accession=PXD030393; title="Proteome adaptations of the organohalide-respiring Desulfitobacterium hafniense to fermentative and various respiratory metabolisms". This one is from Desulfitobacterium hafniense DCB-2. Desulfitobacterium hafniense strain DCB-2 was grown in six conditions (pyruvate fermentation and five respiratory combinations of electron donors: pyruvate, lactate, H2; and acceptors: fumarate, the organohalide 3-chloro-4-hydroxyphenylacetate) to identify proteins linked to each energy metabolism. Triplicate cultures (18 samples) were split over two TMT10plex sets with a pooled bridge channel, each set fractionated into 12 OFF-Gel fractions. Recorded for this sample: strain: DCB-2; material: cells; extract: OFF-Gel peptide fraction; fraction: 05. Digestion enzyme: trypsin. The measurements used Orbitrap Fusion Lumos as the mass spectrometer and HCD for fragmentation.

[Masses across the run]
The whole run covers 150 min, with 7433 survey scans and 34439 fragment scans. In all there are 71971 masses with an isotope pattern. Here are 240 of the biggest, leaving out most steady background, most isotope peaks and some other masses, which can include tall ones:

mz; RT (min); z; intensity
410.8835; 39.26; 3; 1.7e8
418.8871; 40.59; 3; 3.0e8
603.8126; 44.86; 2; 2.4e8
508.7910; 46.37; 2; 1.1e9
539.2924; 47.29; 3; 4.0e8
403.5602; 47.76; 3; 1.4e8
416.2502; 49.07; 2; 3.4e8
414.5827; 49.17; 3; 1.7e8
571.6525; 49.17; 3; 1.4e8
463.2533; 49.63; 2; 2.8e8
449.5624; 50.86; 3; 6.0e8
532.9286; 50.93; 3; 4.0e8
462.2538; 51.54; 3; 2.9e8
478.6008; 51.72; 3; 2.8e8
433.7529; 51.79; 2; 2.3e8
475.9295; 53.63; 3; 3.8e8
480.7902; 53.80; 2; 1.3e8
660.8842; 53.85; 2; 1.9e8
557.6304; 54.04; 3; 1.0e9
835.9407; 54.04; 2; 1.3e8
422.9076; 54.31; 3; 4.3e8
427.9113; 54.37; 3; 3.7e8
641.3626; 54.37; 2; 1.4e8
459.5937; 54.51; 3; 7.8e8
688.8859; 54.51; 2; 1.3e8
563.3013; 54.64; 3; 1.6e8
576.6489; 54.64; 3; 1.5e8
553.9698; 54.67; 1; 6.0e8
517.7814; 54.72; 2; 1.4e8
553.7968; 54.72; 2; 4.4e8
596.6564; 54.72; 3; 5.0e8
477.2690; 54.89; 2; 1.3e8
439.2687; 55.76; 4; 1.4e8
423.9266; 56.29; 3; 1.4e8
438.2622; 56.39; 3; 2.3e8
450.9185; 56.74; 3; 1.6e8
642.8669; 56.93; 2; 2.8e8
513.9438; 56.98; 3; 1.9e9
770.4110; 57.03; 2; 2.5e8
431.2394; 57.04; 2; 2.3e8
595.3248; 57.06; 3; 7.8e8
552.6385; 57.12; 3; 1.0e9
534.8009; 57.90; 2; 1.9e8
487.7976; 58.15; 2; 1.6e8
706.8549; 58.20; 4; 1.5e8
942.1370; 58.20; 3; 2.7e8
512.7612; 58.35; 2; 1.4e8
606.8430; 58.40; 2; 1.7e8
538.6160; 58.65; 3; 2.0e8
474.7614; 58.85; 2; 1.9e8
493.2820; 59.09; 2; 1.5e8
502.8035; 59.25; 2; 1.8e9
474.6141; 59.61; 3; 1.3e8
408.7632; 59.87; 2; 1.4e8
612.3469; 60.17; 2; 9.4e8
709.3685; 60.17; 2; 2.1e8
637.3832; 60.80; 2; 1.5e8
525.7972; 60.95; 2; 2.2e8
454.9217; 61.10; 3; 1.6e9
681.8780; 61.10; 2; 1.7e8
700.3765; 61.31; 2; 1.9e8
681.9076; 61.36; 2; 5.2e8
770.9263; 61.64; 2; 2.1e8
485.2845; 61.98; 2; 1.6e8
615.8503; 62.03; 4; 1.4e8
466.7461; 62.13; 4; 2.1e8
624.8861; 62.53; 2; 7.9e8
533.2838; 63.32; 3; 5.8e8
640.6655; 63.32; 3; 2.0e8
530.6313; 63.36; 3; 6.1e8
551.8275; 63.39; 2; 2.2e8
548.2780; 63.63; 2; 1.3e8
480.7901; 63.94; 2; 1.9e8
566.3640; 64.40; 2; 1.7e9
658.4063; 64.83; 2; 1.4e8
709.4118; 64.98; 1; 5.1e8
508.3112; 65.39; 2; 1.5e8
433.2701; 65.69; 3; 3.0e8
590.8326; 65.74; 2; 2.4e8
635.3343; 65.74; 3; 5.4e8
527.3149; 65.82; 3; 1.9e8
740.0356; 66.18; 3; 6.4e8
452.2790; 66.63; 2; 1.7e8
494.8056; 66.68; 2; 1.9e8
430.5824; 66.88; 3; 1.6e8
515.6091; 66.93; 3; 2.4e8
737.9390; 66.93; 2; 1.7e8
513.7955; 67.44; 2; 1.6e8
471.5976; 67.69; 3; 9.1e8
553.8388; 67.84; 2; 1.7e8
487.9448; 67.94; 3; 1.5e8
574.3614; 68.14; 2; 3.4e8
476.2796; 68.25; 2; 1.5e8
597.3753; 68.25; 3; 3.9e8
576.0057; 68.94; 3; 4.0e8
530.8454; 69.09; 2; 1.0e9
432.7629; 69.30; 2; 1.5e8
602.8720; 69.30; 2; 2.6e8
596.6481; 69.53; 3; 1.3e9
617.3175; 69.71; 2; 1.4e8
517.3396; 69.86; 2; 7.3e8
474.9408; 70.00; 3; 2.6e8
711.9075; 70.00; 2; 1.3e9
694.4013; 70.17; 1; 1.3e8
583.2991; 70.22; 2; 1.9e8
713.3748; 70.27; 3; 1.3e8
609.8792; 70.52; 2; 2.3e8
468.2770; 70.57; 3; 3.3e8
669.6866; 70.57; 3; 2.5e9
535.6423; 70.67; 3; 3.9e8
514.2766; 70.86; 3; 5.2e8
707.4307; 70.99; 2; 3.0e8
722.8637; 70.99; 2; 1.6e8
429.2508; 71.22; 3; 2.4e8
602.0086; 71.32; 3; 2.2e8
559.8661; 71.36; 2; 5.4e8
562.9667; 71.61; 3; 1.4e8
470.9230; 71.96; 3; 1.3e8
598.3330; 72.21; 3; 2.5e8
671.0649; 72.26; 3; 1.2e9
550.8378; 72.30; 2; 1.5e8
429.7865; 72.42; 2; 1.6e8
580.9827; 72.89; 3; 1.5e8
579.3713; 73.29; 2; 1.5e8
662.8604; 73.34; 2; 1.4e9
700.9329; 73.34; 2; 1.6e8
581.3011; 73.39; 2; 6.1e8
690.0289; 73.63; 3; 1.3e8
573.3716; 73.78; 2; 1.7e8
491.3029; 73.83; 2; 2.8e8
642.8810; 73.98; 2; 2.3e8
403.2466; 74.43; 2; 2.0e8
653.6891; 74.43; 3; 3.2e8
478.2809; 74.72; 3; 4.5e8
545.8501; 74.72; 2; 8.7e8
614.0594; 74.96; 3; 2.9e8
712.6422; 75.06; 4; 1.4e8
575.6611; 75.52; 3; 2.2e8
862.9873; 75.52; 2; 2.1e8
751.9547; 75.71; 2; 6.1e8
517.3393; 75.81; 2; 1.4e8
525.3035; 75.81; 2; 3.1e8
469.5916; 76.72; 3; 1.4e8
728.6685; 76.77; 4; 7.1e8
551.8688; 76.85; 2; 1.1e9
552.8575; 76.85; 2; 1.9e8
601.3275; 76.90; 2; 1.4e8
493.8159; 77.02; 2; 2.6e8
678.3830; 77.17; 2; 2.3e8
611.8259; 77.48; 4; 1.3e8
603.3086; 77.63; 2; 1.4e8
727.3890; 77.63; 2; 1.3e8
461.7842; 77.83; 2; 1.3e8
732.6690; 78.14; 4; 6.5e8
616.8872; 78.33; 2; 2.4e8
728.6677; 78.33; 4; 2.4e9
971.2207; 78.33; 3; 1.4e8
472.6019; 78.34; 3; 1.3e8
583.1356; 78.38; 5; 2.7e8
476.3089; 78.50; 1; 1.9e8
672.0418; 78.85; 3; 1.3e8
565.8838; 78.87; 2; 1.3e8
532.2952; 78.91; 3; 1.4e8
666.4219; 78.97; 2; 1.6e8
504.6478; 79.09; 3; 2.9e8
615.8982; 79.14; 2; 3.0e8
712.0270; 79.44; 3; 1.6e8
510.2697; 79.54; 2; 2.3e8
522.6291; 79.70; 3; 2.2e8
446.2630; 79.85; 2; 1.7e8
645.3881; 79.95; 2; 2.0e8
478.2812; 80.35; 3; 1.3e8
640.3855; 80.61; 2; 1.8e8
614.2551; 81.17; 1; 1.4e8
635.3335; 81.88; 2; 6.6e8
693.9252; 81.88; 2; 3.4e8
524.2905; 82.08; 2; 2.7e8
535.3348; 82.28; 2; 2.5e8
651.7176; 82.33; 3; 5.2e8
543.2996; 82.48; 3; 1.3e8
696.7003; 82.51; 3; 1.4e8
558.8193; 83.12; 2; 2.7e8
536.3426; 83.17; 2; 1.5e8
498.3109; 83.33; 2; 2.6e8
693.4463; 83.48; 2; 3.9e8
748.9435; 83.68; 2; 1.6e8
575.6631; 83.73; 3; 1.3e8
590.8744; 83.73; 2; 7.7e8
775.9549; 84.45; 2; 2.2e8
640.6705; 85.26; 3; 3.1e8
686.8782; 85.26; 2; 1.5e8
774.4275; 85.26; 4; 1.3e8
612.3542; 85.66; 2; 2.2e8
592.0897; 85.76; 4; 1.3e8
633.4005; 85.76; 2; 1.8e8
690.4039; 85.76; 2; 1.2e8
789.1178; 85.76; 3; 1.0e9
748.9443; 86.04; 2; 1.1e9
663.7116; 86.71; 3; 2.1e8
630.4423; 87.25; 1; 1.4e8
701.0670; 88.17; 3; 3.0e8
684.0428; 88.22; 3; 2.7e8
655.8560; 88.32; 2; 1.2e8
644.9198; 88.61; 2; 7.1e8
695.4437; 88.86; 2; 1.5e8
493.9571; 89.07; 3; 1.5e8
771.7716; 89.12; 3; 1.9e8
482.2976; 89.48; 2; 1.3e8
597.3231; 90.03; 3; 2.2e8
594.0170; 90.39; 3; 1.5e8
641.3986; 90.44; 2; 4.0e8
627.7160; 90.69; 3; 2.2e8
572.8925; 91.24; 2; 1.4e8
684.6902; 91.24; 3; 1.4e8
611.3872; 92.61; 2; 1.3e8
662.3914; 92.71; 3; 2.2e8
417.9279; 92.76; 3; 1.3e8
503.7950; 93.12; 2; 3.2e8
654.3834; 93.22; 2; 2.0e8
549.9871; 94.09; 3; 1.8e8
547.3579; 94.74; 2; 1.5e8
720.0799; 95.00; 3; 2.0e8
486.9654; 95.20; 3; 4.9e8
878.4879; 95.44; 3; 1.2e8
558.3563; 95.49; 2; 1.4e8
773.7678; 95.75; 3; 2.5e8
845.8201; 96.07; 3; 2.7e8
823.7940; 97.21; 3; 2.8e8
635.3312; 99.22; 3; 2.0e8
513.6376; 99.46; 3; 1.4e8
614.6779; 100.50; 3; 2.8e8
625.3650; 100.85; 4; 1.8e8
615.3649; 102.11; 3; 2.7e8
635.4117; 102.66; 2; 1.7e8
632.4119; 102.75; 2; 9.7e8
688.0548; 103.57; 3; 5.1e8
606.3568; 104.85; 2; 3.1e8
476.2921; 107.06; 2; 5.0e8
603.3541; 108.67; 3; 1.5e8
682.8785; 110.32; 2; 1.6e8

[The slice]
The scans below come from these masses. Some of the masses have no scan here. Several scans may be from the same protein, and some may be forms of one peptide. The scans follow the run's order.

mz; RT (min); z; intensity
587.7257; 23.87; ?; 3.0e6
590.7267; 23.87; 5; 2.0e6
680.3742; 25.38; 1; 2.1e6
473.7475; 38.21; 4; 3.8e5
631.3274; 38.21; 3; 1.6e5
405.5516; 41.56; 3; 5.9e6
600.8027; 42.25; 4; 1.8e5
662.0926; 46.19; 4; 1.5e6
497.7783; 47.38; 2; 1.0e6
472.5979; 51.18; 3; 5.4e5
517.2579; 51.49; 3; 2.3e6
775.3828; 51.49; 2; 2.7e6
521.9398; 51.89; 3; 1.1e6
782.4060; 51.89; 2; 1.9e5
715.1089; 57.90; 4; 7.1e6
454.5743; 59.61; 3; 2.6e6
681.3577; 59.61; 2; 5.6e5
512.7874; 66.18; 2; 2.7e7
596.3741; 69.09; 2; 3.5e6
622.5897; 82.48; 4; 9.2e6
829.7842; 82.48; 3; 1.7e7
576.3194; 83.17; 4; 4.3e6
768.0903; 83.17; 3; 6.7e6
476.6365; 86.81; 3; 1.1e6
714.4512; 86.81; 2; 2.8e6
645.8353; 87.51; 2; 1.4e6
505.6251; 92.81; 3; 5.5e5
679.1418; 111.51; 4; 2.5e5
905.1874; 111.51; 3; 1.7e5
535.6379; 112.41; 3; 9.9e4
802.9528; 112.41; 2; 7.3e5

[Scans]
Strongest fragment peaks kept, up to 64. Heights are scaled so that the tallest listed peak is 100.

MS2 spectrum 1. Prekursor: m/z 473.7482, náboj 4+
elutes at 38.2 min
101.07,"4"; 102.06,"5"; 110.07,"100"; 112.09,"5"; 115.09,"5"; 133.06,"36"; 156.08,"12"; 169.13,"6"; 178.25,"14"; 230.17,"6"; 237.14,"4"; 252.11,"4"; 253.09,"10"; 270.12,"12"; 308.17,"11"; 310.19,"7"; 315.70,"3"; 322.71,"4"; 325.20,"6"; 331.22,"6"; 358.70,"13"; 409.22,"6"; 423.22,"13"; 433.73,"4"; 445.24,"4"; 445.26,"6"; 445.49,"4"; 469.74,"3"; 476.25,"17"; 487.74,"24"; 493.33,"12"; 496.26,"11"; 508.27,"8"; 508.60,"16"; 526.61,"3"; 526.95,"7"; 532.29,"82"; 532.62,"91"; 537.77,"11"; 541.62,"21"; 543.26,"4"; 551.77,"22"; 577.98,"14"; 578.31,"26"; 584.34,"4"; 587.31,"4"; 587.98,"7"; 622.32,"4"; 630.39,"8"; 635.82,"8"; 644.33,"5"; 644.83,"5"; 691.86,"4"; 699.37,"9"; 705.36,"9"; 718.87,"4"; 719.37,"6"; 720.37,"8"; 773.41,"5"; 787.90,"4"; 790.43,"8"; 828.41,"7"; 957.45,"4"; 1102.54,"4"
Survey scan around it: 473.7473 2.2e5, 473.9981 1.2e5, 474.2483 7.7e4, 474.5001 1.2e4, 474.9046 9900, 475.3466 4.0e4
Identified fragments:
mz,ion
101.07,Imm-Q
102.06,Imm-E
110.07,Imm-H
112.09,Imm-R-NH3
133.06,y1+
230.17,whole tag
237.14,VH internal
252.11,y2-H2O+
253.09,y2-NH3+
270.12,y2+
325.20,PAR internal
331.22,b1+
358.70,b4++
423.22,b5++
445.26,b2+
476.25,b10+++
487.74,b6++
508.60,b11+++
541.62,b12+++
543.26,b7-NH3++
551.77,b7++
584.34,b3-NH3+
587.31,b13+++
635.82,b9++
699.37,b4-NH3+
705.36,b10-NH3++
773.41,y7-NH3+
790.43,y7+
828.41,b5-NH3+
957.45,b6-NH3+
1102.54,b7+
Plausible peptides:
  (+229.16)-TNRDEEQPARPVHN (0.99)
Protein: Protein translocase subunit SecA (secA, Q24MT3)

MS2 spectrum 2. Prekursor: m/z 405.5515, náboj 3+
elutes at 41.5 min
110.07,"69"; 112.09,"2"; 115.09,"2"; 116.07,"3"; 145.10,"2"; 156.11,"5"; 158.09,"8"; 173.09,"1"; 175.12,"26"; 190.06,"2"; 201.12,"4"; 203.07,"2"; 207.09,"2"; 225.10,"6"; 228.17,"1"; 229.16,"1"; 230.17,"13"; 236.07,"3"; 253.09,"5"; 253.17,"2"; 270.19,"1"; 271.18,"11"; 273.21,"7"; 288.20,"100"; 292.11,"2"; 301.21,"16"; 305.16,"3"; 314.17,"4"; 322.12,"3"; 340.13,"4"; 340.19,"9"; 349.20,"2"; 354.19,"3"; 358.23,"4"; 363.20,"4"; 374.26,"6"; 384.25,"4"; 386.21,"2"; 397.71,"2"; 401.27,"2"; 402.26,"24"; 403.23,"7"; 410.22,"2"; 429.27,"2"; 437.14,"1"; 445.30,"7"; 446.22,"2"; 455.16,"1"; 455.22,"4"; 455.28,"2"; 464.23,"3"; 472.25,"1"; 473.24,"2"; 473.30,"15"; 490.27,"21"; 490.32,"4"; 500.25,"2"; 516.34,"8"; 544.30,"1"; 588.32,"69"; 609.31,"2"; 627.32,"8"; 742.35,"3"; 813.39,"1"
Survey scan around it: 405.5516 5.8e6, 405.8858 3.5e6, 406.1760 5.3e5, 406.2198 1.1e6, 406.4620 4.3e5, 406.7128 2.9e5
Identified fragments:
mz,ion
110.07,Imm-H
112.09,Imm-R-NH3
145.10,TA-CO internal
158.09,y1-NH3+
173.09,TA internal
175.12,y1+
203.07,SD internal
207.09,HS-H2O internal
225.10,HS internal
230.17,whole tag
253.09,DH internal
270.19,y2-H2O+
271.18,y2-NH3+
273.21,a1+
288.20,y2+
301.21,b1+
305.16,y5-H2O++
314.17,y5++
322.12,DHS-H2O internal
340.13,DHS internal
354.19,b5-H2O++
363.20,b5++
374.26,a2+
384.25,b2-H2O+
386.21,y3-NH3+
397.71,b6-H2O++
402.26,b2+
403.23,y3+
445.30,a3+
455.16,DHSD internal
455.22,b7-H2O++
455.28,b3-H2O+
464.23,b7++
472.25,y4-H2O+
473.24,y4-NH3+
473.30,b3+
490.27,y4+
588.32,b4+
609.31,y5-H2O+
627.32,y5+
742.35,y6+
813.39,y7+
Plausible peptides:
  (+229.16)-ATADHSDLR (0.99)
Protein: Alanine racemase (Dhaf_1342, B8G280)

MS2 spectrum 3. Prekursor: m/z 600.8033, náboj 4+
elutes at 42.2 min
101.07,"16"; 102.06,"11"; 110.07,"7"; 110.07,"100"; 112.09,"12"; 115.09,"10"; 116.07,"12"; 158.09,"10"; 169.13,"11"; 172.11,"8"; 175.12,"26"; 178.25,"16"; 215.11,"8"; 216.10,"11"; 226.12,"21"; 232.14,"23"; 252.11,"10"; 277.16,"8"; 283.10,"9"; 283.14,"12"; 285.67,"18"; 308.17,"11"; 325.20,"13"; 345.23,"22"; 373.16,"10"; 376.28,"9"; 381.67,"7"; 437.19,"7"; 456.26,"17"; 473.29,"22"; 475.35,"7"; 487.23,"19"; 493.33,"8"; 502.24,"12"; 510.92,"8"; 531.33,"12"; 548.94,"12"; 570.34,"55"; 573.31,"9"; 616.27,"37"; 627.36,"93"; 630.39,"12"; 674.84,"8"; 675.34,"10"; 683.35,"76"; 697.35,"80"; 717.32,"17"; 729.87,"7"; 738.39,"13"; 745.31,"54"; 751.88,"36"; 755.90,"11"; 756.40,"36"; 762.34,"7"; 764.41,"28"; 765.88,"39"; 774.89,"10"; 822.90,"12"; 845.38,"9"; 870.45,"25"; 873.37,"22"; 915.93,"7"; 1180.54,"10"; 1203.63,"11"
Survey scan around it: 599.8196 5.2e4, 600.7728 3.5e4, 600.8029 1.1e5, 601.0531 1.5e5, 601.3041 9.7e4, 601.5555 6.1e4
Identified fragments:
mz,ion
101.07,Imm-Q
102.06,Imm-E
110.07,Imm-H
112.09,Imm-R-NH3
158.09,y1-NH3+
175.12,y1+
215.11,y2-NH3+
216.10,b2+
226.12,QP internal
232.14,y2+
252.11,HN internal
277.16,y5-NH3++
283.14,GPQ internal
285.67,y5++
325.20,PAR internal
345.23,y3+
373.16,b6++
437.19,b7++
456.26,y4-NH3+
473.29,y4+
487.23,b4+
510.92,b13+++
548.94,b14+++
570.34,y5+
616.27,b5+
627.36,y6+
697.35,b12++
717.32,a6+
738.39,y7-H2O+
745.31,b6+
755.90,y14-NH3++
756.40,y7+
764.41,y14++
765.88,b13++
822.90,b14++
845.38,a7+
870.45,y8+
873.37,b7+
915.93,b16++
1180.54,b10-NH3+
1203.63,y11+
Plausible peptides:
  TNRDEEQPARPVHNEGPQIGR (0.99)
Protein: Protein translocase subunit SecA (secA, Q24MT3)

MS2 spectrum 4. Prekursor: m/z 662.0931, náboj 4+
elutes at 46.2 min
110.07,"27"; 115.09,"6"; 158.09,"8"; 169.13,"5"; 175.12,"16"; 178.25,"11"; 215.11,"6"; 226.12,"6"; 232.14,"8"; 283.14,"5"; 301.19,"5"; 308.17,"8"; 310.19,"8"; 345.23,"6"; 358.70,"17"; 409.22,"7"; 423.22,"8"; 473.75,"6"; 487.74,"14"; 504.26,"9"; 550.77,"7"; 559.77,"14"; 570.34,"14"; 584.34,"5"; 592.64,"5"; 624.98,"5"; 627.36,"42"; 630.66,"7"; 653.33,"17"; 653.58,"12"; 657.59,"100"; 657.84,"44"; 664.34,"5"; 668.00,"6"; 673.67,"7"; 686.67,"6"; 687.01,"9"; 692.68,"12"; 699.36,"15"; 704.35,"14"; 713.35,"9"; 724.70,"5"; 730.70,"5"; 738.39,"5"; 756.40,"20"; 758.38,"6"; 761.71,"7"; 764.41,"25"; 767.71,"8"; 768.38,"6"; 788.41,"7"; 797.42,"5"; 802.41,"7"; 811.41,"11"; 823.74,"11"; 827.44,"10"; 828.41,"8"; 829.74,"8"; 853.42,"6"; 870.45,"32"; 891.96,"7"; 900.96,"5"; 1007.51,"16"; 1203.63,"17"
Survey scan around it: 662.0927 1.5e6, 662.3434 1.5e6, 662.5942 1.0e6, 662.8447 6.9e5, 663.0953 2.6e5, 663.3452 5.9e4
Identified fragments: -
Plausible peptides: no confident match

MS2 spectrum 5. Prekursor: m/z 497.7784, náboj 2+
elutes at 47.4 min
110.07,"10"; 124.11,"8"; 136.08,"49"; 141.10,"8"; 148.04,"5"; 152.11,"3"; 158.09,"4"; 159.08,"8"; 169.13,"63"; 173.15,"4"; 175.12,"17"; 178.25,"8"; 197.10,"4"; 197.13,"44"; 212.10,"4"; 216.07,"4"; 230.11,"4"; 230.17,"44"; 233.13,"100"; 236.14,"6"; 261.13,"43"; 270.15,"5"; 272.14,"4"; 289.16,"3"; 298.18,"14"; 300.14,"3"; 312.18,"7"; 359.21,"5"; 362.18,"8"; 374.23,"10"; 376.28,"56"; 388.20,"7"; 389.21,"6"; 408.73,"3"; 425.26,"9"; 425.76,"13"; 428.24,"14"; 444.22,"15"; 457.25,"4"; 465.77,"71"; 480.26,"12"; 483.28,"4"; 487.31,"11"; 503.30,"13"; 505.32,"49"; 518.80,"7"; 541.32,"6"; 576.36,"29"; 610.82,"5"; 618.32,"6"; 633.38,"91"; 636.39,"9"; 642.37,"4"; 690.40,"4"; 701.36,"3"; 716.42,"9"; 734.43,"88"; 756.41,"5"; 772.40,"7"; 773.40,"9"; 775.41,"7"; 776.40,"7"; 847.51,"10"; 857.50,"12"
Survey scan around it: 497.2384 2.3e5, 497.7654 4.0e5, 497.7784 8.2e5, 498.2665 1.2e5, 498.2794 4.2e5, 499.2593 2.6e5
Identified fragments:
mz,ion
159.08,TG internal
197.13,b2-CH4SO+
212.10,TGA-H2O internal
230.11,TGA internal
230.17,whole tag
233.13,a2+
261.13,b2+
298.18,b3-CH4SO+
362.18,b3+
376.28,y1+
487.31,y2-H2O+
505.32,y2+
576.36,y3+
633.38,y4+
716.42,y5-H2O+
734.43,y5+
847.51,y6+
Plausible peptides:
  M(+15.99)LTGAEK(+229.16) (0.99)
Protein: DUF1858 domain-containing protein (Dhaf_1071, B8FZQ7)

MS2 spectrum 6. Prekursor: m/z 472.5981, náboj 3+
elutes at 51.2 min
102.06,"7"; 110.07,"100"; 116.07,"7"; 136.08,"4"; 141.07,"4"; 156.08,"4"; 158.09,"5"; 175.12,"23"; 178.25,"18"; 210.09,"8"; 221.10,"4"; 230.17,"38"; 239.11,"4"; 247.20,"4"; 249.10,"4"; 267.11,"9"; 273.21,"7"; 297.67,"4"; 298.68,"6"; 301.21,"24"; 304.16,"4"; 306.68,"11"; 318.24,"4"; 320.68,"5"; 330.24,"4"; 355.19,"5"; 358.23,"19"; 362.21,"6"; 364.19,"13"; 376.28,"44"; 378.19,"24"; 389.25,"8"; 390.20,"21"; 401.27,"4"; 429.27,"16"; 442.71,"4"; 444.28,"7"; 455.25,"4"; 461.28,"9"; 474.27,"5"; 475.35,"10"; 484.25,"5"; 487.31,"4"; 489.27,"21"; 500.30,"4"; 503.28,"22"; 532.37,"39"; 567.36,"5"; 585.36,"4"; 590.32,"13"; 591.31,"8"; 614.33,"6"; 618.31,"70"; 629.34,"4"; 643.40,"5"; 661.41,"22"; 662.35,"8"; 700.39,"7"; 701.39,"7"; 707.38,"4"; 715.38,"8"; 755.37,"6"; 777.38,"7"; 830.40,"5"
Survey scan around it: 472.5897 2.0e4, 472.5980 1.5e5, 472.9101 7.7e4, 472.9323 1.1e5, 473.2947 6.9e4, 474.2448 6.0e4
Identified fragments:
mz,ion
102.06,Imm-E
110.07,Imm-H
230.17,whole tag
239.11,EH-CO internal
249.10,EH-H2O internal
267.11,EH internal
362.21,a1+
376.28,y1+
378.19,b4++
390.20,b1+
442.71,b5++
461.28,a2+
475.35,y2+
489.27,b2+
532.37,y3+
590.32,a3+
618.31,b3+
643.40,y4-H2O+
661.41,y4+
755.37,b4+
Plausible peptides:
  (+229.16)-C(+57.02)VEHEGVK(+229.16) (0.99)
Protein: Cobyrinic acid ac-diamide synthase (Dhaf_3793, B8FRP9)

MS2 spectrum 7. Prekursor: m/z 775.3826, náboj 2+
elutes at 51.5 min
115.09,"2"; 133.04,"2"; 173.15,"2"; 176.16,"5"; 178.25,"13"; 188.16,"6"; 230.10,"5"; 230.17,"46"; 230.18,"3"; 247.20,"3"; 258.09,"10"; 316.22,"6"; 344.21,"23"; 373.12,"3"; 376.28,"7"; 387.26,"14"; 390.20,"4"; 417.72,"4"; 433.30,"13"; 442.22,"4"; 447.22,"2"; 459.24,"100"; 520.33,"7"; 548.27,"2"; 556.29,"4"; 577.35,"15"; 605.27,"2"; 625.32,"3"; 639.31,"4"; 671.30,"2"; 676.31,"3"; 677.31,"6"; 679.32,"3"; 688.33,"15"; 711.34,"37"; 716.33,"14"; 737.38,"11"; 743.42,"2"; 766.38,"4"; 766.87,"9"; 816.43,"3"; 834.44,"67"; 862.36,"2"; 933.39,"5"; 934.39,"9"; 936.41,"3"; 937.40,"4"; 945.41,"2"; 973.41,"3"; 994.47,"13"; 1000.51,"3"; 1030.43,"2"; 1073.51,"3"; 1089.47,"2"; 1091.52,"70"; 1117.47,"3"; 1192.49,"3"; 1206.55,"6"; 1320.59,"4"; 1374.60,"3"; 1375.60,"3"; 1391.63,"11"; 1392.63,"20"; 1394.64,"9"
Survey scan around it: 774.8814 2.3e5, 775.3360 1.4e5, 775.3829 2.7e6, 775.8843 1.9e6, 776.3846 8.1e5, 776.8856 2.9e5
Identified fragments:
mz,ion
133.04,Imm-C(cam)
230.10,PC(+57.02)-CO internal
230.17,whole tag
258.09,PC(+57.02) internal
316.22,a1+
344.21,b1+
373.12,DPC(+57.02) internal
376.28,y1+
417.72,y6++
433.30,y2+
442.22,b2-NH3+
459.24,b2+
520.33,y3+
556.29,b3+
577.35,y4+
688.33,a4+
716.33,b4+
737.38,y5+
766.38,parent-H2O++
766.87,parent-NH3++
816.43,y6-H2O+
834.44,y6+
945.41,a6+
973.41,b6+
994.47,y7+
1030.43,b7+
1073.51,y8-H2O+
1089.47,a8+
1091.52,y8+
1117.47,b8+
1206.55,y9+
Plausible peptides:
  (+229.16)-NDPC(+57.02)PC(+57.02)GSGK(+229.16) (0.99)
Protein: Protein translocase subunit SecA (secA, Q24MT3)

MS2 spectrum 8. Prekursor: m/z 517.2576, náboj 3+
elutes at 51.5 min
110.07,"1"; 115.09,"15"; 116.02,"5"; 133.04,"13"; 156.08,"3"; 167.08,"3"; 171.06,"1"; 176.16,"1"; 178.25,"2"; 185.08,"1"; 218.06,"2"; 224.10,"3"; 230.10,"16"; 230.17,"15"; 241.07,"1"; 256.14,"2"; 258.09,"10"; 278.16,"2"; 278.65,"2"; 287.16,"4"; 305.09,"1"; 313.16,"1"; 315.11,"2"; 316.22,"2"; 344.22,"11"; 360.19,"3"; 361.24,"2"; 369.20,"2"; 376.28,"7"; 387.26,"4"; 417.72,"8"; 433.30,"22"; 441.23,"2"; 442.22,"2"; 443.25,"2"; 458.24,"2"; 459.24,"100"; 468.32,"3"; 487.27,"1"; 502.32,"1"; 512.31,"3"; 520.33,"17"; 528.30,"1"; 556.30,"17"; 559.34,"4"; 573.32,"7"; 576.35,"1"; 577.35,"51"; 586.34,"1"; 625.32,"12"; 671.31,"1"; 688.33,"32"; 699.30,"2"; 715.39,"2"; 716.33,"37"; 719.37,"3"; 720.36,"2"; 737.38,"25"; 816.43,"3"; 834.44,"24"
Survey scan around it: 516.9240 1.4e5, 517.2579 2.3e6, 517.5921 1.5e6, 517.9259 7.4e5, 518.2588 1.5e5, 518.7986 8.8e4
Same neutral mass as scan 7, in a different charge state and at about the same time. Shared peaks include that scan's b4+, y1+, y2+, y3+, y4+, y5+, y6+ and y6++.
Identified fragments:
mz,ion
133.04,Imm-C(cam)
218.06,C(+57.02)G internal
230.10,PC(+57.02)-CO internal
230.17,whole tag
258.09,PC(+57.02) internal
305.09,C(+57.02)GS internal
315.11,PC(+57.02)G internal
316.22,a1+
344.22,b1+
360.19,y5-H2O++
369.20,y5++
376.28,y1+
417.72,y6++
433.30,y2+
441.23,b2-H2O+
442.22,b2-NH3+
459.24,b2+
502.32,y3-H2O+
520.33,y3+
528.30,a3+
556.30,b3+
559.34,y4-H2O+
577.35,y4+
688.33,a4+
699.30,b4-NH3+
716.33,b4+
719.37,y5-H2O+
720.36,y5-NH3+
737.38,y5+
816.43,y6-H2O+
834.44,y6+
Plausible peptides:
  (+229.16)-NDPC(+57.02)PC(+57.02)GSGK(+229.16) (0.99)
Protein: Protein translocase subunit SecA (secA, Q24MT3)

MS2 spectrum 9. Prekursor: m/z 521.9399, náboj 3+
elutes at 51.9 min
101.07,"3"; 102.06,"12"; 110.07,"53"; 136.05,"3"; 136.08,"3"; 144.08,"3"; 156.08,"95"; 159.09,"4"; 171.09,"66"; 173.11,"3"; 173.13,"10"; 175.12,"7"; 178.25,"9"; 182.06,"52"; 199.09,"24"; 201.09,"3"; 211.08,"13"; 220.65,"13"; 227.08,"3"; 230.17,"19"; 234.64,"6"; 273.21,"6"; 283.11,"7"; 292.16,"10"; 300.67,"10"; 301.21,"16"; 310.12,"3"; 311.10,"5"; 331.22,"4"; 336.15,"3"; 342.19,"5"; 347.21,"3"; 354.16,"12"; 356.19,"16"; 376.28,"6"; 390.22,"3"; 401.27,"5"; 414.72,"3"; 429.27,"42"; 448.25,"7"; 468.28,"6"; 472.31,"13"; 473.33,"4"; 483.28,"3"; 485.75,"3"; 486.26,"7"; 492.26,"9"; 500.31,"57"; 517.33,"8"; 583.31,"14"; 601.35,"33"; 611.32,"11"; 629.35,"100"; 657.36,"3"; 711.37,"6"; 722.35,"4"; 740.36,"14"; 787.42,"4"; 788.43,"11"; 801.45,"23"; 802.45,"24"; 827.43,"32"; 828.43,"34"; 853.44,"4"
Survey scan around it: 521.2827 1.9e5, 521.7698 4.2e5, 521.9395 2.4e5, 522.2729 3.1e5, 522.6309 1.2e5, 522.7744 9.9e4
Identified fragments:
mz,ion
101.07,Imm-Q
102.06,Imm-E
110.07,Imm-H
136.08,Imm-Y
175.12,y1+
230.17,whole tag
234.64,b2++
292.16,b3++
331.22,b1+
347.21,y3+
356.19,b4++
448.25,y4+
468.28,b2+
583.31,b3+
611.32,y5+
711.37,b4+
722.35,y6-H2O+
740.36,y6+
853.44,y7+
Plausible peptides:
  (+229.16)-THDQIEYTTAR (0.99)
Protein: Peptidase M23 (Dhaf_1137, B8FZX3)

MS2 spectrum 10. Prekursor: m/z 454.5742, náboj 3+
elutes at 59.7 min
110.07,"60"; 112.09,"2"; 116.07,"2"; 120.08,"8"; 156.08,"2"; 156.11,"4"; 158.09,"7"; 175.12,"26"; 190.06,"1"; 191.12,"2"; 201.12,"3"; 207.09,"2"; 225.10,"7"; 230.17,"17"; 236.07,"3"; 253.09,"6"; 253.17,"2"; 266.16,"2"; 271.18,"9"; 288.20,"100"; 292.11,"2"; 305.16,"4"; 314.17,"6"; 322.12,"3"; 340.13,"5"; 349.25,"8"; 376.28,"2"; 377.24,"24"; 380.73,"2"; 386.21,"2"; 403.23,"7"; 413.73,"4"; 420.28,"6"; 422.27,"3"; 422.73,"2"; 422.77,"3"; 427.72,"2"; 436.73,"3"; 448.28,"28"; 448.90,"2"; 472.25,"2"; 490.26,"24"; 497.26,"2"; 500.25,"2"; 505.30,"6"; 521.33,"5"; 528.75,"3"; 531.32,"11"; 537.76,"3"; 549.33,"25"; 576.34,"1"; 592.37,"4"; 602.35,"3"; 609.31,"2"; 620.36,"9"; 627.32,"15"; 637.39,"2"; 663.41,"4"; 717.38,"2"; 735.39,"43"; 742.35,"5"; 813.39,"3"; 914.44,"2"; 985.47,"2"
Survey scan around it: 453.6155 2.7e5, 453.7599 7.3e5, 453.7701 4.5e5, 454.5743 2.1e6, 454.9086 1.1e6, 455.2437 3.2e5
Relative to scan 2, the neutral mass is about 147.07 Da heavier. Recurring here: scan 2's y1+, y2+, y3+, y4+, y5+, y5++, y6+ and y7+. Moved by the same mass, divided by the ion's charge: scan 2's b1+ to 448.28 (b2+ here), b2+ to 549.33 (b3+ here), b3+ to 620.36 (b4+ here), b4+ to 735.39 (b5+ here), b5++ to 436.73 (b6++ here).
Identified fragments:
mz,ion
110.07,Imm-H
112.09,Imm-R-NH3
120.08,Imm-F
158.09,y1-NH3+
175.12,y1+
207.09,HS-H2O internal
225.10,HS internal
230.17,whole tag
253.09,DH internal
271.18,y2-NH3+
288.20,y2+
305.16,y5-H2O++
314.17,y5++
322.12,DHS-H2O internal
340.13,DHS internal
349.25,a1+
377.24,b1+
386.21,y3-NH3+
403.23,y3+
420.28,a2+
427.72,b6-H2O++
436.73,b6++
448.28,b2+
472.25,y4-H2O+
490.26,y4+
521.33,a3+
528.75,b8-H2O++
531.32,b3-H2O+
537.76,b8++
549.33,b3+
592.37,a4+
602.35,b4-H2O+
609.31,y5-H2O+
620.36,b4+
627.32,y5+
717.38,b5-H2O+
735.39,b5+
742.35,y6+
813.39,y7+
914.44,y8+
985.47,y9+
Plausible peptides:
  (+229.16)-FATADHSDLR (0.99)
Protein: Alanine racemase (Dhaf_1342, B8G280)

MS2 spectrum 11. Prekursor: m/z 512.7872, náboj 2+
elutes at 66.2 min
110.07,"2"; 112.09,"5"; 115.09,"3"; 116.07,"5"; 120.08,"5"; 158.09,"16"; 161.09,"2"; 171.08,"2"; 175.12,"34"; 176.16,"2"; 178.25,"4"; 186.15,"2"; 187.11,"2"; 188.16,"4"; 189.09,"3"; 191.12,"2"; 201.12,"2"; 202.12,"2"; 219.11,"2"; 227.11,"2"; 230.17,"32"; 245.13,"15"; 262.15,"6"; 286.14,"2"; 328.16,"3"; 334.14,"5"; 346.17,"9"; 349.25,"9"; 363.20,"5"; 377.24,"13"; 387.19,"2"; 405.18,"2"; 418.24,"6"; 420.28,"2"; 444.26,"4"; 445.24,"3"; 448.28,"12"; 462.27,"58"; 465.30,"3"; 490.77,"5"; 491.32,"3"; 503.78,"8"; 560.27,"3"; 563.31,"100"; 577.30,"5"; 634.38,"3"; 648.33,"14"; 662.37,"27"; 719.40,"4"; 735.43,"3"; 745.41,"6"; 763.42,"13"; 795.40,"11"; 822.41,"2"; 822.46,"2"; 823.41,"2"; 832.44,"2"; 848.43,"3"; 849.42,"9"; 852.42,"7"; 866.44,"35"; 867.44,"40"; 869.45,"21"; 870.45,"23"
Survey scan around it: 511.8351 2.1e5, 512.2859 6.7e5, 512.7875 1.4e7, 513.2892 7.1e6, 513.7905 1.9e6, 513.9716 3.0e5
Identified fragments:
mz,ion
112.09,Imm-R-NH3
120.08,Imm-F
158.09,y1-NH3+
161.09,TS-CO internal
171.08,TS-H2O internal
175.12,y1+
189.09,TS internal
201.12,VT internal
230.17,whole tag
245.13,y2-NH3+
262.15,y2+
286.14,ADV internal
346.17,y3-NH3+
349.25,a1+
363.20,y3+
377.24,b1+
387.19,ADVT internal
420.28,a2+
444.26,y4-H2O+
445.24,y4-NH3+
448.28,b2+
462.27,y4+
503.78,parent-H2O++
560.27,y5-NH3+
563.31,b3+
577.30,y5+
634.38,a4+
648.33,y6+
662.37,b4+
735.43,a5+
745.41,b5-H2O+
763.42,b5+
832.44,b6-H2O+
Plausible peptides:
  (+229.16)-FADVTSR (0.99)
Protein: Multifunctional fusion protein (secD, B8FQU8)

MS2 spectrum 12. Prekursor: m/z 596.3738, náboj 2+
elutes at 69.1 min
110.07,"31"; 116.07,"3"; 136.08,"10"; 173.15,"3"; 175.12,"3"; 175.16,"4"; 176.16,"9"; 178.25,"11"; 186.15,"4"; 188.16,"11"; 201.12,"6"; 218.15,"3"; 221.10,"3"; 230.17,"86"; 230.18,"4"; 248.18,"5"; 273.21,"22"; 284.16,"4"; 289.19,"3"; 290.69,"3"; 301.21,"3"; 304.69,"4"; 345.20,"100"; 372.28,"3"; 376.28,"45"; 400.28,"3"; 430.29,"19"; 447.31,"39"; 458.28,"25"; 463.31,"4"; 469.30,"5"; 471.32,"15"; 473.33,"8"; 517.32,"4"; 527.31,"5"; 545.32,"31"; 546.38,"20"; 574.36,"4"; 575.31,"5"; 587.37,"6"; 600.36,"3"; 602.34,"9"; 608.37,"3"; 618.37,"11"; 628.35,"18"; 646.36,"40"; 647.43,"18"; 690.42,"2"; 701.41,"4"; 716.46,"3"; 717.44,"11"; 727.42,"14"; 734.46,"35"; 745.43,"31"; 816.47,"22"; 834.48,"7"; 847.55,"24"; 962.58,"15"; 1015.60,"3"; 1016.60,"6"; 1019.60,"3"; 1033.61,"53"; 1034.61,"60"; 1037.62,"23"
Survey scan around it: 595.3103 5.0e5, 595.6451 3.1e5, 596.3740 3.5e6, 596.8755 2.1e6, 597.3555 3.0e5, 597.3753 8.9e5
Identified fragments:
mz,ion
201.12,IS internal
230.17,whole tag
345.20,b1+
376.28,y1+
430.29,a2+
447.31,y2+
458.28,b2+
517.32,a3+
527.31,b3-H2O+
545.32,b3+
546.38,y3+
587.37,parent-H2O++
618.37,a4+
628.35,b4-H2O+
646.36,b4+
647.43,y4+
716.46,y5-H2O+
717.44,y5-NH3+
727.42,b5-H2O+
734.46,y5+
745.43,b5+
816.47,b6+
847.55,y6+
Plausible peptides:
  (+229.16)-DISTVAK(+229.16) (0.99)
Protein: YbaK/prolyl-tRNA synthetase associated region (Dhaf_4290, B8FUM5)

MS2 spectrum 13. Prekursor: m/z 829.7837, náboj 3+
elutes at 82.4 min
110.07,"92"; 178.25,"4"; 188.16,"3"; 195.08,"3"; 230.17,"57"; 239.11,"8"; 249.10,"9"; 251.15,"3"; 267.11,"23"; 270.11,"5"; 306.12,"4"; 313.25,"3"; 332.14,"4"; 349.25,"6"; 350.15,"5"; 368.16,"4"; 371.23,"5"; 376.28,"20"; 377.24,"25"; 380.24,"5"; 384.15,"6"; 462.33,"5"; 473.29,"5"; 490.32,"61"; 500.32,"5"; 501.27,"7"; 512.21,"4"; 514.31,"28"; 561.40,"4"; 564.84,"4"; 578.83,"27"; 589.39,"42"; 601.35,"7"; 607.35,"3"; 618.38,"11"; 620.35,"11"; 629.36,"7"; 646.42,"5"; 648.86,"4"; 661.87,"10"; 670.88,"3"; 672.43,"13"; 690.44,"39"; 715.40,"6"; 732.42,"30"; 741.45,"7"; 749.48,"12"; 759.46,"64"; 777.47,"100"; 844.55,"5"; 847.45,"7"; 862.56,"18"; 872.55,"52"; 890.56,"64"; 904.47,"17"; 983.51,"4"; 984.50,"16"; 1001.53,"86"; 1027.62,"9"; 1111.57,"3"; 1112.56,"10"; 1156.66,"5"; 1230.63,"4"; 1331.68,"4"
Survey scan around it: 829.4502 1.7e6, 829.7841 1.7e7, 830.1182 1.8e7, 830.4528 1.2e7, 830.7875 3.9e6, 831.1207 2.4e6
Identified fragments:
mz,ion
110.07,Imm-H
230.17,whole tag
239.11,HE-CO internal
249.10,HE-H2O internal
251.15,IH internal
267.11,HE internal
270.11,PGD internal
349.25,a1+
350.15,HET-H2O internal
368.16,HET internal
376.28,y1+
377.24,b1+
384.15,PGDN internal
462.33,a2+
473.29,y2-NH3+
490.32,b2+
501.27,y7++
512.21,PGDNQ internal
514.31,b7++
561.40,a3+
578.83,b8++
589.39,b3+
601.35,y3-NH3+
618.38,y3+
620.35,b9-H2O++
629.36,b9++
670.88,b10-H2O++
672.43,b4-H2O+
690.44,b4+
715.40,y4-NH3+
732.42,y4+
749.48,a5+
759.46,b5-H2O+
777.47,b5+
847.45,y5+
862.56,a6+
872.55,b6-H2O+
890.56,b6+
904.47,y6+
983.51,y7-H2O+
984.50,y7-NH3+
1001.53,y7+
1027.62,b7+
1111.57,y8-H2O+
1112.56,y8-NH3+
1156.66,b8+
1230.63,y9+
1331.68,y10+
Plausible peptides:
  (+229.16)-FLVTSIHETTQPGDNQNK(+229.16) (0.99)
Protein: Chromosomal replication initiator protein DnaA (dnaA, B8FXW6)

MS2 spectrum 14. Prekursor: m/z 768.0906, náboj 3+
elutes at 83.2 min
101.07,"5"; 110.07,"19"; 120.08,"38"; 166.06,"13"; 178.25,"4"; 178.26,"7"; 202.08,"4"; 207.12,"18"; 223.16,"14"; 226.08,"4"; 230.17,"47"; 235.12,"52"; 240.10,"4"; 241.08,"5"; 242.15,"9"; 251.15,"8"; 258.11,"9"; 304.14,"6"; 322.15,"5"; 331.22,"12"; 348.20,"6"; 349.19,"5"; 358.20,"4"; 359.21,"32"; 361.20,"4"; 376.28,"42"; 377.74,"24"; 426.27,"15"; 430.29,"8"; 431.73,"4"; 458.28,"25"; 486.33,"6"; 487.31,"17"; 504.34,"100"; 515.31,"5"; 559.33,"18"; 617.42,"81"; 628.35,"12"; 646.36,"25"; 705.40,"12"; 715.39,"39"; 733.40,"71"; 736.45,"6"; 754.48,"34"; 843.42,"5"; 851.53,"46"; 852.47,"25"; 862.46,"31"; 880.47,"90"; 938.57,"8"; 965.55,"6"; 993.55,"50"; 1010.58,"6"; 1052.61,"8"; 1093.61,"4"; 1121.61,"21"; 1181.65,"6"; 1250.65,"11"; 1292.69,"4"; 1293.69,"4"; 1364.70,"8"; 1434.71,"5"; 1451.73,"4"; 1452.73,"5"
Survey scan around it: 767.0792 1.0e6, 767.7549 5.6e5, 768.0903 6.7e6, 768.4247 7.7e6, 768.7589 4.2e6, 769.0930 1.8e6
Identified fragments:
mz,ion
101.07,Imm-Q
110.07,Imm-H
120.08,Imm-F
202.08,NS internal
207.12,PH-CO internal
223.16,HI-CO internal
230.17,whole tag
235.12,PH internal
240.10,QE-H2O internal
242.15,LQ internal
251.15,HI internal
258.11,QE internal
304.14,SPH-H2O internal
322.15,SPH internal
331.22,a1+
348.20,PHI internal
359.21,b1+
376.28,y1+
377.74,y4++
426.27,y5++
430.29,a2+
458.28,b2+
486.33,y2-H2O+
487.31,y2-NH3+
504.34,y2+
559.33,b3+
617.42,y3+
628.35,b4-H2O+
646.36,b4+
705.40,a5+
715.39,b5-H2O+
733.40,b5+
754.48,y4+
843.42,b13++
851.53,y5+
852.47,a6+
862.46,b6-H2O+
880.47,b6+
938.57,y6+
965.55,a7+
993.55,b7+
1052.61,y7+
1093.61,a8+
1121.61,b8+
1181.65,y8+
1250.65,b9+
1292.69,y9-NH3+
1293.69,y9-NH3+ isotope
1364.70,b10+
1434.71,b11-NH3+
1451.73,b11+
1452.73,b11+ isotope
Plausible peptides:
  (+229.16)-EVTSSFLQENSPHIQK(+229.16) (0.99)
Protein: Putative cell wall binding repeat 2-containing protein (Dhaf_2155, B8FS51)

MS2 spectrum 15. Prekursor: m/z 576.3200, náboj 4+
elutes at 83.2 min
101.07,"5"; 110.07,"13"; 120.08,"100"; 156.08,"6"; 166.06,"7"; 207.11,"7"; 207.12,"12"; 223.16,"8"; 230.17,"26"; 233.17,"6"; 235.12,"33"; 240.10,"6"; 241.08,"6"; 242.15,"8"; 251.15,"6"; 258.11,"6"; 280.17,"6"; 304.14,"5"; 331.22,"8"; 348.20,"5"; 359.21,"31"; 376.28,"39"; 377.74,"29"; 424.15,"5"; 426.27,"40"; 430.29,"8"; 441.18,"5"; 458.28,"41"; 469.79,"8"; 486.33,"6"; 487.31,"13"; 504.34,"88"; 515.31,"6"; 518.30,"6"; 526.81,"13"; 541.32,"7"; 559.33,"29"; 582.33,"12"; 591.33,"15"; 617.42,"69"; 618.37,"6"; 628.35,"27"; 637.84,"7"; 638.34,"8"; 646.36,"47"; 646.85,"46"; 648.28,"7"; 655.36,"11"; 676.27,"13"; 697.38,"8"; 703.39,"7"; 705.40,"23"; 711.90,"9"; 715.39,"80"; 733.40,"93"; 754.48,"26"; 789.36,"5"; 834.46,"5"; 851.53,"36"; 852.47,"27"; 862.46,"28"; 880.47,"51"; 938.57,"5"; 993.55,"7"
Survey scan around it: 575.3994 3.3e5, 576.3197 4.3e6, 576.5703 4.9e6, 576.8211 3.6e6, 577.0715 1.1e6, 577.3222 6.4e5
The same neutral mass as scan 14, in a different charge state and at about the same time. Recurring here: scan 14's y1+, y2+, y3+, y4+, y4++, y5+, y5++ and y6+.
Identified fragments:
mz,ion
101.07,Imm-Q
110.07,Imm-H
120.08,Imm-F
207.12,PH-CO internal
223.16,HI-CO internal
230.17,whole tag
235.12,PH internal
240.10,QE-H2O internal
242.15,LQ internal
251.15,HI internal
258.11,QE internal
331.22,a1+
348.20,PHI internal
359.21,b1+
376.28,y1+
377.74,y4++
426.27,y5++
430.29,a2+
458.28,b2+
469.79,y6++
486.33,y2-H2O+
487.31,y2-NH3+
504.34,y2+
518.30,y7-NH3++
526.81,y7++
541.32,b3-H2O+
559.33,b3+
582.33,y8-H2O++
591.33,y8++
617.42,y3+
618.37,a4+
628.35,b4-H2O+
646.36,b4+
646.85,y9-NH3++
655.36,y9++
703.39,y10-NH3++
705.40,a5+
711.90,y10++
715.39,b5-H2O+
733.40,b5+
754.48,y4+
851.53,y5+
852.47,a6+
862.46,b6-H2O+
880.47,b6+
938.57,y6+
993.55,b7+
Plausible peptides:
  (+229.16)-EVTSSFLQENSPHIQK(+229.16) (0.99)
Protein: Putative cell wall binding repeat 2-containing protein (Dhaf_2155, B8FS51)

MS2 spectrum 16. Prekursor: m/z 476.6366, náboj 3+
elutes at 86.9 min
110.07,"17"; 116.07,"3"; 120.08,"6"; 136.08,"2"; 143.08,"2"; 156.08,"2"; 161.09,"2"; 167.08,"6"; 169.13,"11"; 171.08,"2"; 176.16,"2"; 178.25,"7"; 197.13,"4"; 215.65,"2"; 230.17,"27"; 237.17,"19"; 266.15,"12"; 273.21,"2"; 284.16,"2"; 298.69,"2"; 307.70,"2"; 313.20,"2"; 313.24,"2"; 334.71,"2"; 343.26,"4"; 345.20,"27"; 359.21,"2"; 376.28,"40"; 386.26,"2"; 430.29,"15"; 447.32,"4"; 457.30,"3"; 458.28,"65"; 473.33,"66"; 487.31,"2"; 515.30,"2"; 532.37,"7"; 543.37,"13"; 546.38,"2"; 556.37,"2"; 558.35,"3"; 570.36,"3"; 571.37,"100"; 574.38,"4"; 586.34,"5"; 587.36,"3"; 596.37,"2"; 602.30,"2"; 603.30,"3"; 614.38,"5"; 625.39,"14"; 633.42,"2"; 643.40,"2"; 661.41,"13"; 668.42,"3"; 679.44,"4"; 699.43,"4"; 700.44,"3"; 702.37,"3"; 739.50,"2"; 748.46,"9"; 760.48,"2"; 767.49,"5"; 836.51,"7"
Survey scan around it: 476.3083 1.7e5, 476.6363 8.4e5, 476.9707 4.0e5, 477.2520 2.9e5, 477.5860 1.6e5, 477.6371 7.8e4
Identified fragments:
mz,ion
169.13,PV-CO internal
197.13,PV internal
230.17,whole tag
237.17,y2++
266.15,PVS-H2O internal
284.16,PVS internal
345.20,b1+
376.28,y1+
430.29,a2+
458.28,b2+
473.33,y2+
543.37,a3+
556.37,y3-H2O+
571.37,b3+
574.38,y3+
643.40,y4-H2O+
661.41,y4+
668.42,b4+
739.50,a5+
760.48,y5+
767.49,b5+
836.51,b6-H2O+
Plausible peptides:
  (+229.16)-DIIPVSTPK(+229.16) (0.99)
Protein: Chromosomal replication initiator protein DnaA (dnaA, B8FXW6)

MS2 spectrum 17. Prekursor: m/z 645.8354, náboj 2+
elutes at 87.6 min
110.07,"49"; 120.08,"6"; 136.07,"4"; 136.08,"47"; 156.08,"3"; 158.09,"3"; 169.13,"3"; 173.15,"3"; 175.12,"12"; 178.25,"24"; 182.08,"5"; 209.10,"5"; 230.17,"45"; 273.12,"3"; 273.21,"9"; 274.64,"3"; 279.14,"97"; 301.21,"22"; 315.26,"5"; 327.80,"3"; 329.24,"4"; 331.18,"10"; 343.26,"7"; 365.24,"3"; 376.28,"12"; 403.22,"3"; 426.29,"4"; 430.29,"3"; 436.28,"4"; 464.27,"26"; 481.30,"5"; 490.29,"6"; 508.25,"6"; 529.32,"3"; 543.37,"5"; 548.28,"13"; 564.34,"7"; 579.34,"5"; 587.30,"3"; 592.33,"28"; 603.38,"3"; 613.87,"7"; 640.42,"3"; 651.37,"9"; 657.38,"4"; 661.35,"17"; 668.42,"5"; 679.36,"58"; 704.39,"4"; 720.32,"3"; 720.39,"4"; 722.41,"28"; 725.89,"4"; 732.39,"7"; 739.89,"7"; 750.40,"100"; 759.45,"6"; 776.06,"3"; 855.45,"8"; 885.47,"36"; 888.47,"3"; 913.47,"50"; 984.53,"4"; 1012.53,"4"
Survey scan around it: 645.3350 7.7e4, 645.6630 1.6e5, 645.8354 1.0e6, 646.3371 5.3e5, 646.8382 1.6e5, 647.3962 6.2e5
Identified fragments:
mz,ion
136.08,Imm-Y
182.08,y1+
230.17,whole tag
273.21,a1+
279.14,y2+
301.21,b1+
436.28,a2+
464.27,b2+
564.34,a3+
592.33,b3+
651.37,a4+
661.35,b4-H2O+
679.36,b4+
722.41,a5+
732.39,b5-H2O+
750.40,b5+
885.47,a6+
913.47,b6+
984.53,a7+
1012.53,b7+
Plausible peptides:
  (+229.16)-AYQSAYVPY (0.99)
Protein: Cytidine deaminase (Dhaf_4276, B8FUL1)

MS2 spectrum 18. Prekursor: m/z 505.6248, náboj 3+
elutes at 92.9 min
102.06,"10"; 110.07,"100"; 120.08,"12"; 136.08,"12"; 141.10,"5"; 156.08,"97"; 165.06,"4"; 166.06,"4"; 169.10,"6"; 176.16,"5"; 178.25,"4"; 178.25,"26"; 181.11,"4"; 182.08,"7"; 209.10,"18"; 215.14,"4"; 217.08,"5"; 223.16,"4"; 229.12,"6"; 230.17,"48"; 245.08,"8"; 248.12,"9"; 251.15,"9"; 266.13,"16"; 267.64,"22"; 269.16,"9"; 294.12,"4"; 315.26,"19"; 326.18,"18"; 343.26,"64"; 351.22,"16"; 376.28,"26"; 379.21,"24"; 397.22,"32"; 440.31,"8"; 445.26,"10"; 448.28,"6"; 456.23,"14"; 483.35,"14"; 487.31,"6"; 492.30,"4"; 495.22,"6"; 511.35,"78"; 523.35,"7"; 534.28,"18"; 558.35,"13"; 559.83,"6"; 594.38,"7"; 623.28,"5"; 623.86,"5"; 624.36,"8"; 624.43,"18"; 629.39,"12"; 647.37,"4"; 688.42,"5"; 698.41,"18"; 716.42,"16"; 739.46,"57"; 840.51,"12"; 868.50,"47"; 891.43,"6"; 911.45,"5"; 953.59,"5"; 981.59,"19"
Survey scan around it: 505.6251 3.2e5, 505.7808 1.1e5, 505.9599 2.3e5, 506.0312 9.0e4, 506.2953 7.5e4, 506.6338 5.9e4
Identified fragments:
mz,ion
102.06,Imm-E
110.07,Imm-H
141.10,PA-CO internal
156.08,y1+
169.10,PA internal
181.11,HA-CO internal
209.10,HA internal
217.08,DE-CO internal
229.12,LD internal
230.17,whole tag
245.08,DE internal
251.15,y2-H2O+
266.13,HAG internal
267.64,y5++
269.16,y2+
315.26,a1+
326.18,y3+
343.26,b1+
379.21,y4-H2O+
397.22,y4+
440.31,b2+
483.35,a3+
495.22,DEIH internal
511.35,b3+
534.28,y5+
559.83,b8++
623.86,b10++
624.36,b10++ isotope
624.43,b4+
647.37,y6+
739.46,b5+
840.51,a6+
868.50,b6+
891.43,y8+
953.59,a7+
981.59,b7+
Plausible peptides:
  (+229.16)-LPALDEIHAGLH (0.99)
Protein: Dinitrogenase iron-molybdenum cofactor biosynthesis protein (Dhaf_1982, B8FRA7)

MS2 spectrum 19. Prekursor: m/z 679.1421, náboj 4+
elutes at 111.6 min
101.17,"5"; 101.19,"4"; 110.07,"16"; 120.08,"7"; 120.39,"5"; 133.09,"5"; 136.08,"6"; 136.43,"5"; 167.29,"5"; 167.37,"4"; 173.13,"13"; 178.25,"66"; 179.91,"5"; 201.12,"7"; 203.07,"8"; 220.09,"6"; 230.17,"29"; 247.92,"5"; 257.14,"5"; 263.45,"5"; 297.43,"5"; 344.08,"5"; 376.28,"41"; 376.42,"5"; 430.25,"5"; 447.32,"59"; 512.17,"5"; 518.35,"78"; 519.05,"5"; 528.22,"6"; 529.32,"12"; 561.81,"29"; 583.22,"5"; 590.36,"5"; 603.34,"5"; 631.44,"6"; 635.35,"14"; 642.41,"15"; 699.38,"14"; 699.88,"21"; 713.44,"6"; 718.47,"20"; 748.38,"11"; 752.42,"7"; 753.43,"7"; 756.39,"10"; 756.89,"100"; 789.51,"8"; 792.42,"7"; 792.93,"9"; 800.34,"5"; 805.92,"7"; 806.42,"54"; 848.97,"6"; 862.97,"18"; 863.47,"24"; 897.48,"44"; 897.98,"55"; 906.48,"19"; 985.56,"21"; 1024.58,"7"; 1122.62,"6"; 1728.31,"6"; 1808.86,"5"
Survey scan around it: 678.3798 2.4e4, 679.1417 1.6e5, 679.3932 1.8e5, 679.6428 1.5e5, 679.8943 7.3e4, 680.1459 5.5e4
Identified fragments:
mz,ion
110.07,Imm-H
120.08,Imm-F
173.13,LS-CO internal
201.12,LS internal
230.17,whole tag
376.28,y1+
430.25,b2+
447.32,y2+
518.35,y3+
528.22,HFQD internal
529.32,b3+
561.81,b9++
631.44,y4+
635.35,b10++
642.41,b4+
699.38,b11++
699.88,b11++ isotope
713.44,b5+
718.47,y5+
748.38,b12-NH3++
756.89,b12++
789.51,y6+
806.42,b13++
862.97,b14++
863.47,b14++ isotope
897.48,b15-H2O++
897.98,b15-NH3++
906.48,b15++
985.56,b8+
1122.62,b9+
Plausible peptides:
  (+229.16)-EAVIASGQHFQDVLSIASIAAK(+229.16) (0.99)
Protein: Putative cell wall binding repeat 2-containing protein (Dhaf_2155, B8FS51)

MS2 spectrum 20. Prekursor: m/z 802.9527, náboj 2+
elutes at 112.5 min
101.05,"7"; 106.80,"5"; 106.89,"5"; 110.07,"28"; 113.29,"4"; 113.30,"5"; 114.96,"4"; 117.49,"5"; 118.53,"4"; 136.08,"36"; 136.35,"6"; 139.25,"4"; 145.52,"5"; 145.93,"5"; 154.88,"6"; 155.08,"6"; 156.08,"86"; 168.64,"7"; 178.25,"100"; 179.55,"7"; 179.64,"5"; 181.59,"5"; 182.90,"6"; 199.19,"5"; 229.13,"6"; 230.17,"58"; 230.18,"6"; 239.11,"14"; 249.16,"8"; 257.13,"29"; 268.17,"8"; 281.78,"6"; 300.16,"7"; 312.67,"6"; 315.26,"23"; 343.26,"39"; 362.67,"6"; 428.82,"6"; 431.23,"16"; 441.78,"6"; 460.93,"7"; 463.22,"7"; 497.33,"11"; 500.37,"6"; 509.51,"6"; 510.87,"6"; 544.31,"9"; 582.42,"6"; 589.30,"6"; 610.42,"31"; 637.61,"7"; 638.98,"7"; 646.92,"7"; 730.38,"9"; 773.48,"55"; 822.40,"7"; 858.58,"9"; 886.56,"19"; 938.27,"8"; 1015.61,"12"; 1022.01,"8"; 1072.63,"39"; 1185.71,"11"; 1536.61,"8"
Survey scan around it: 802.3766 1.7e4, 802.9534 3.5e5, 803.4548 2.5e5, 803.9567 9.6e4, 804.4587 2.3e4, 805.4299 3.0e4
Identified fragments:
mz,ion
110.07,Imm-H
136.08,Imm-Y
155.08,PG internal
156.08,y1+
230.17,whole tag
239.11,y2-H2O+
257.13,y2+
268.17,PGL internal
300.16,IEG internal
315.26,a1+
343.26,b1+
431.23,PGLY internal
463.22,YIEG internal
497.33,b3+
544.31,PGLYI internal
582.42,a4+
610.42,b4+
773.48,b5+
886.56,b6+
1015.61,b7+
1072.63,b8+
1185.71,b9+
Plausible peptides:
  (+229.16)-LPGLYIEGIYTH (0.99)
Protein: Alanine racemase (Dhaf_1342, B8G280)

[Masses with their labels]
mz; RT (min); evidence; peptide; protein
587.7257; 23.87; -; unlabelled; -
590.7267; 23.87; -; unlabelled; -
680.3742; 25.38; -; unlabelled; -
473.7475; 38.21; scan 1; (+229.16)-TNRDEEQPARPVHN; secA
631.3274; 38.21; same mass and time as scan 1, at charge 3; (+229.16)-TNRDEEQPARPVHN; secA
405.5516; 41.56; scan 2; (+229.16)-ATADHSDLR; Alanine racemase (B8G280)
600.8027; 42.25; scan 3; TNRDEEQPARPVHNEGPQIGR; secA
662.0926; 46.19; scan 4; unlabelled; -
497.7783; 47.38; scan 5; M(+15.99)LTGAEK(+229.16); DUF1858 domain-containing protein (B8FZQ7)
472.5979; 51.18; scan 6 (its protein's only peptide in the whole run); (+229.16)-C(+57.02)VEHEGVK(+229.16); Cobyrinic acid ac-diamide synthase (B8FRP9) (rests on one peptide)
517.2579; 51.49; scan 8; (+229.16)-NDPC(+57.02)PC(+57.02)GSGK(+229.16); secA
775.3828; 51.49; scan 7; (+229.16)-NDPC(+57.02)PC(+57.02)GSGK(+229.16); secA
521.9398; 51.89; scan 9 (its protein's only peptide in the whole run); (+229.16)-THDQIEYTTAR; Peptidase M23 (B8FZX3) (rests on one peptide)
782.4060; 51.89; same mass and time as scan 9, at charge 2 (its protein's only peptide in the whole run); (+229.16)-THDQIEYTTAR; Peptidase M23 (B8FZX3) (rests on one peptide)
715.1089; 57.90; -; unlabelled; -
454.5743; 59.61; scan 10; (+229.16)-FATADHSDLR; Alanine racemase (B8G280)
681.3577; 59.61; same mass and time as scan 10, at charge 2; (+229.16)-FATADHSDLR; Alanine racemase (B8G280)
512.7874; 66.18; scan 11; (+229.16)-FADVTSR; secD
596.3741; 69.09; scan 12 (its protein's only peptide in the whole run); (+229.16)-DISTVAK(+229.16); YbaK/prolyl-tRNA synthetase associated region (B8FUM5) (rests on one peptide)
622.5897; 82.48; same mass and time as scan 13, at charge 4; (+229.16)-FLVTSIHETTQPGDNQNK(+229.16); dnaA
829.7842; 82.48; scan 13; (+229.16)-FLVTSIHETTQPGDNQNK(+229.16); dnaA
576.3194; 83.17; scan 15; (+229.16)-EVTSSFLQENSPHIQK(+229.16); Putative cell wall binding repeat 2-containing protein (B8FS51)
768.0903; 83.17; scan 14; (+229.16)-EVTSSFLQENSPHIQK(+229.16); Putative cell wall binding repeat 2-containing protein (B8FS51)
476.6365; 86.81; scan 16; (+229.16)-DIIPVSTPK(+229.16); dnaA
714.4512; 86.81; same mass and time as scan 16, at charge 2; (+229.16)-DIIPVSTPK(+229.16); dnaA
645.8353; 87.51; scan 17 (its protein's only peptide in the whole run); (+229.16)-AYQSAYVPY; Cytidine deaminase (B8FUL1) (rests on one peptide)
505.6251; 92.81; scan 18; (+229.16)-LPALDEIHAGLH; Dinitrogenase iron-molybdenum cofactor biosynthesis protein (B8FRA7)
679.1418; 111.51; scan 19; (+229.16)-EAVIASGQHFQDVLSIASIAAK(+229.16); Putative cell wall binding repeat 2-containing protein (B8FS51)
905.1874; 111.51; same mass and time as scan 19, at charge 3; (+229.16)-EAVIASGQHFQDVLSIASIAAK(+229.16); Putative cell wall binding repeat 2-containing protein (B8FS51)
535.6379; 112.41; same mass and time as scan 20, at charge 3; (+229.16)-LPGLYIEGIYTH; Alanine racemase (B8G280)
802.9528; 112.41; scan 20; (+229.16)-LPGLYIEGIYTH; Alanine racemase (B8G280)

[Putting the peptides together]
- Scans 1, 3, 7 and 8: 3 peptides of Protein translocase subunit SecA (secA, Q24MT3). These scans cover residues 794-824 of its 834 residues.
- Scans 2, 10 and 20: 3 peptides of Alanine racemase (Dhaf_1342, B8G280). These scans cover residues 151-172 of its 370 residues.
- Scans 13 and 16: 2 peptides of Chromosomal replication initiator protein DnaA (dnaA, B8FXW6). These scans cover residues 80-97 and 345-353 of its 449 residues.
- Scans 14, 15 and 19: 2 peptides of Putative cell wall binding repeat 2-containing protein (Dhaf_2155, B8FS51). These scans cover residues 169-190 and 300-315 of its 649 residues.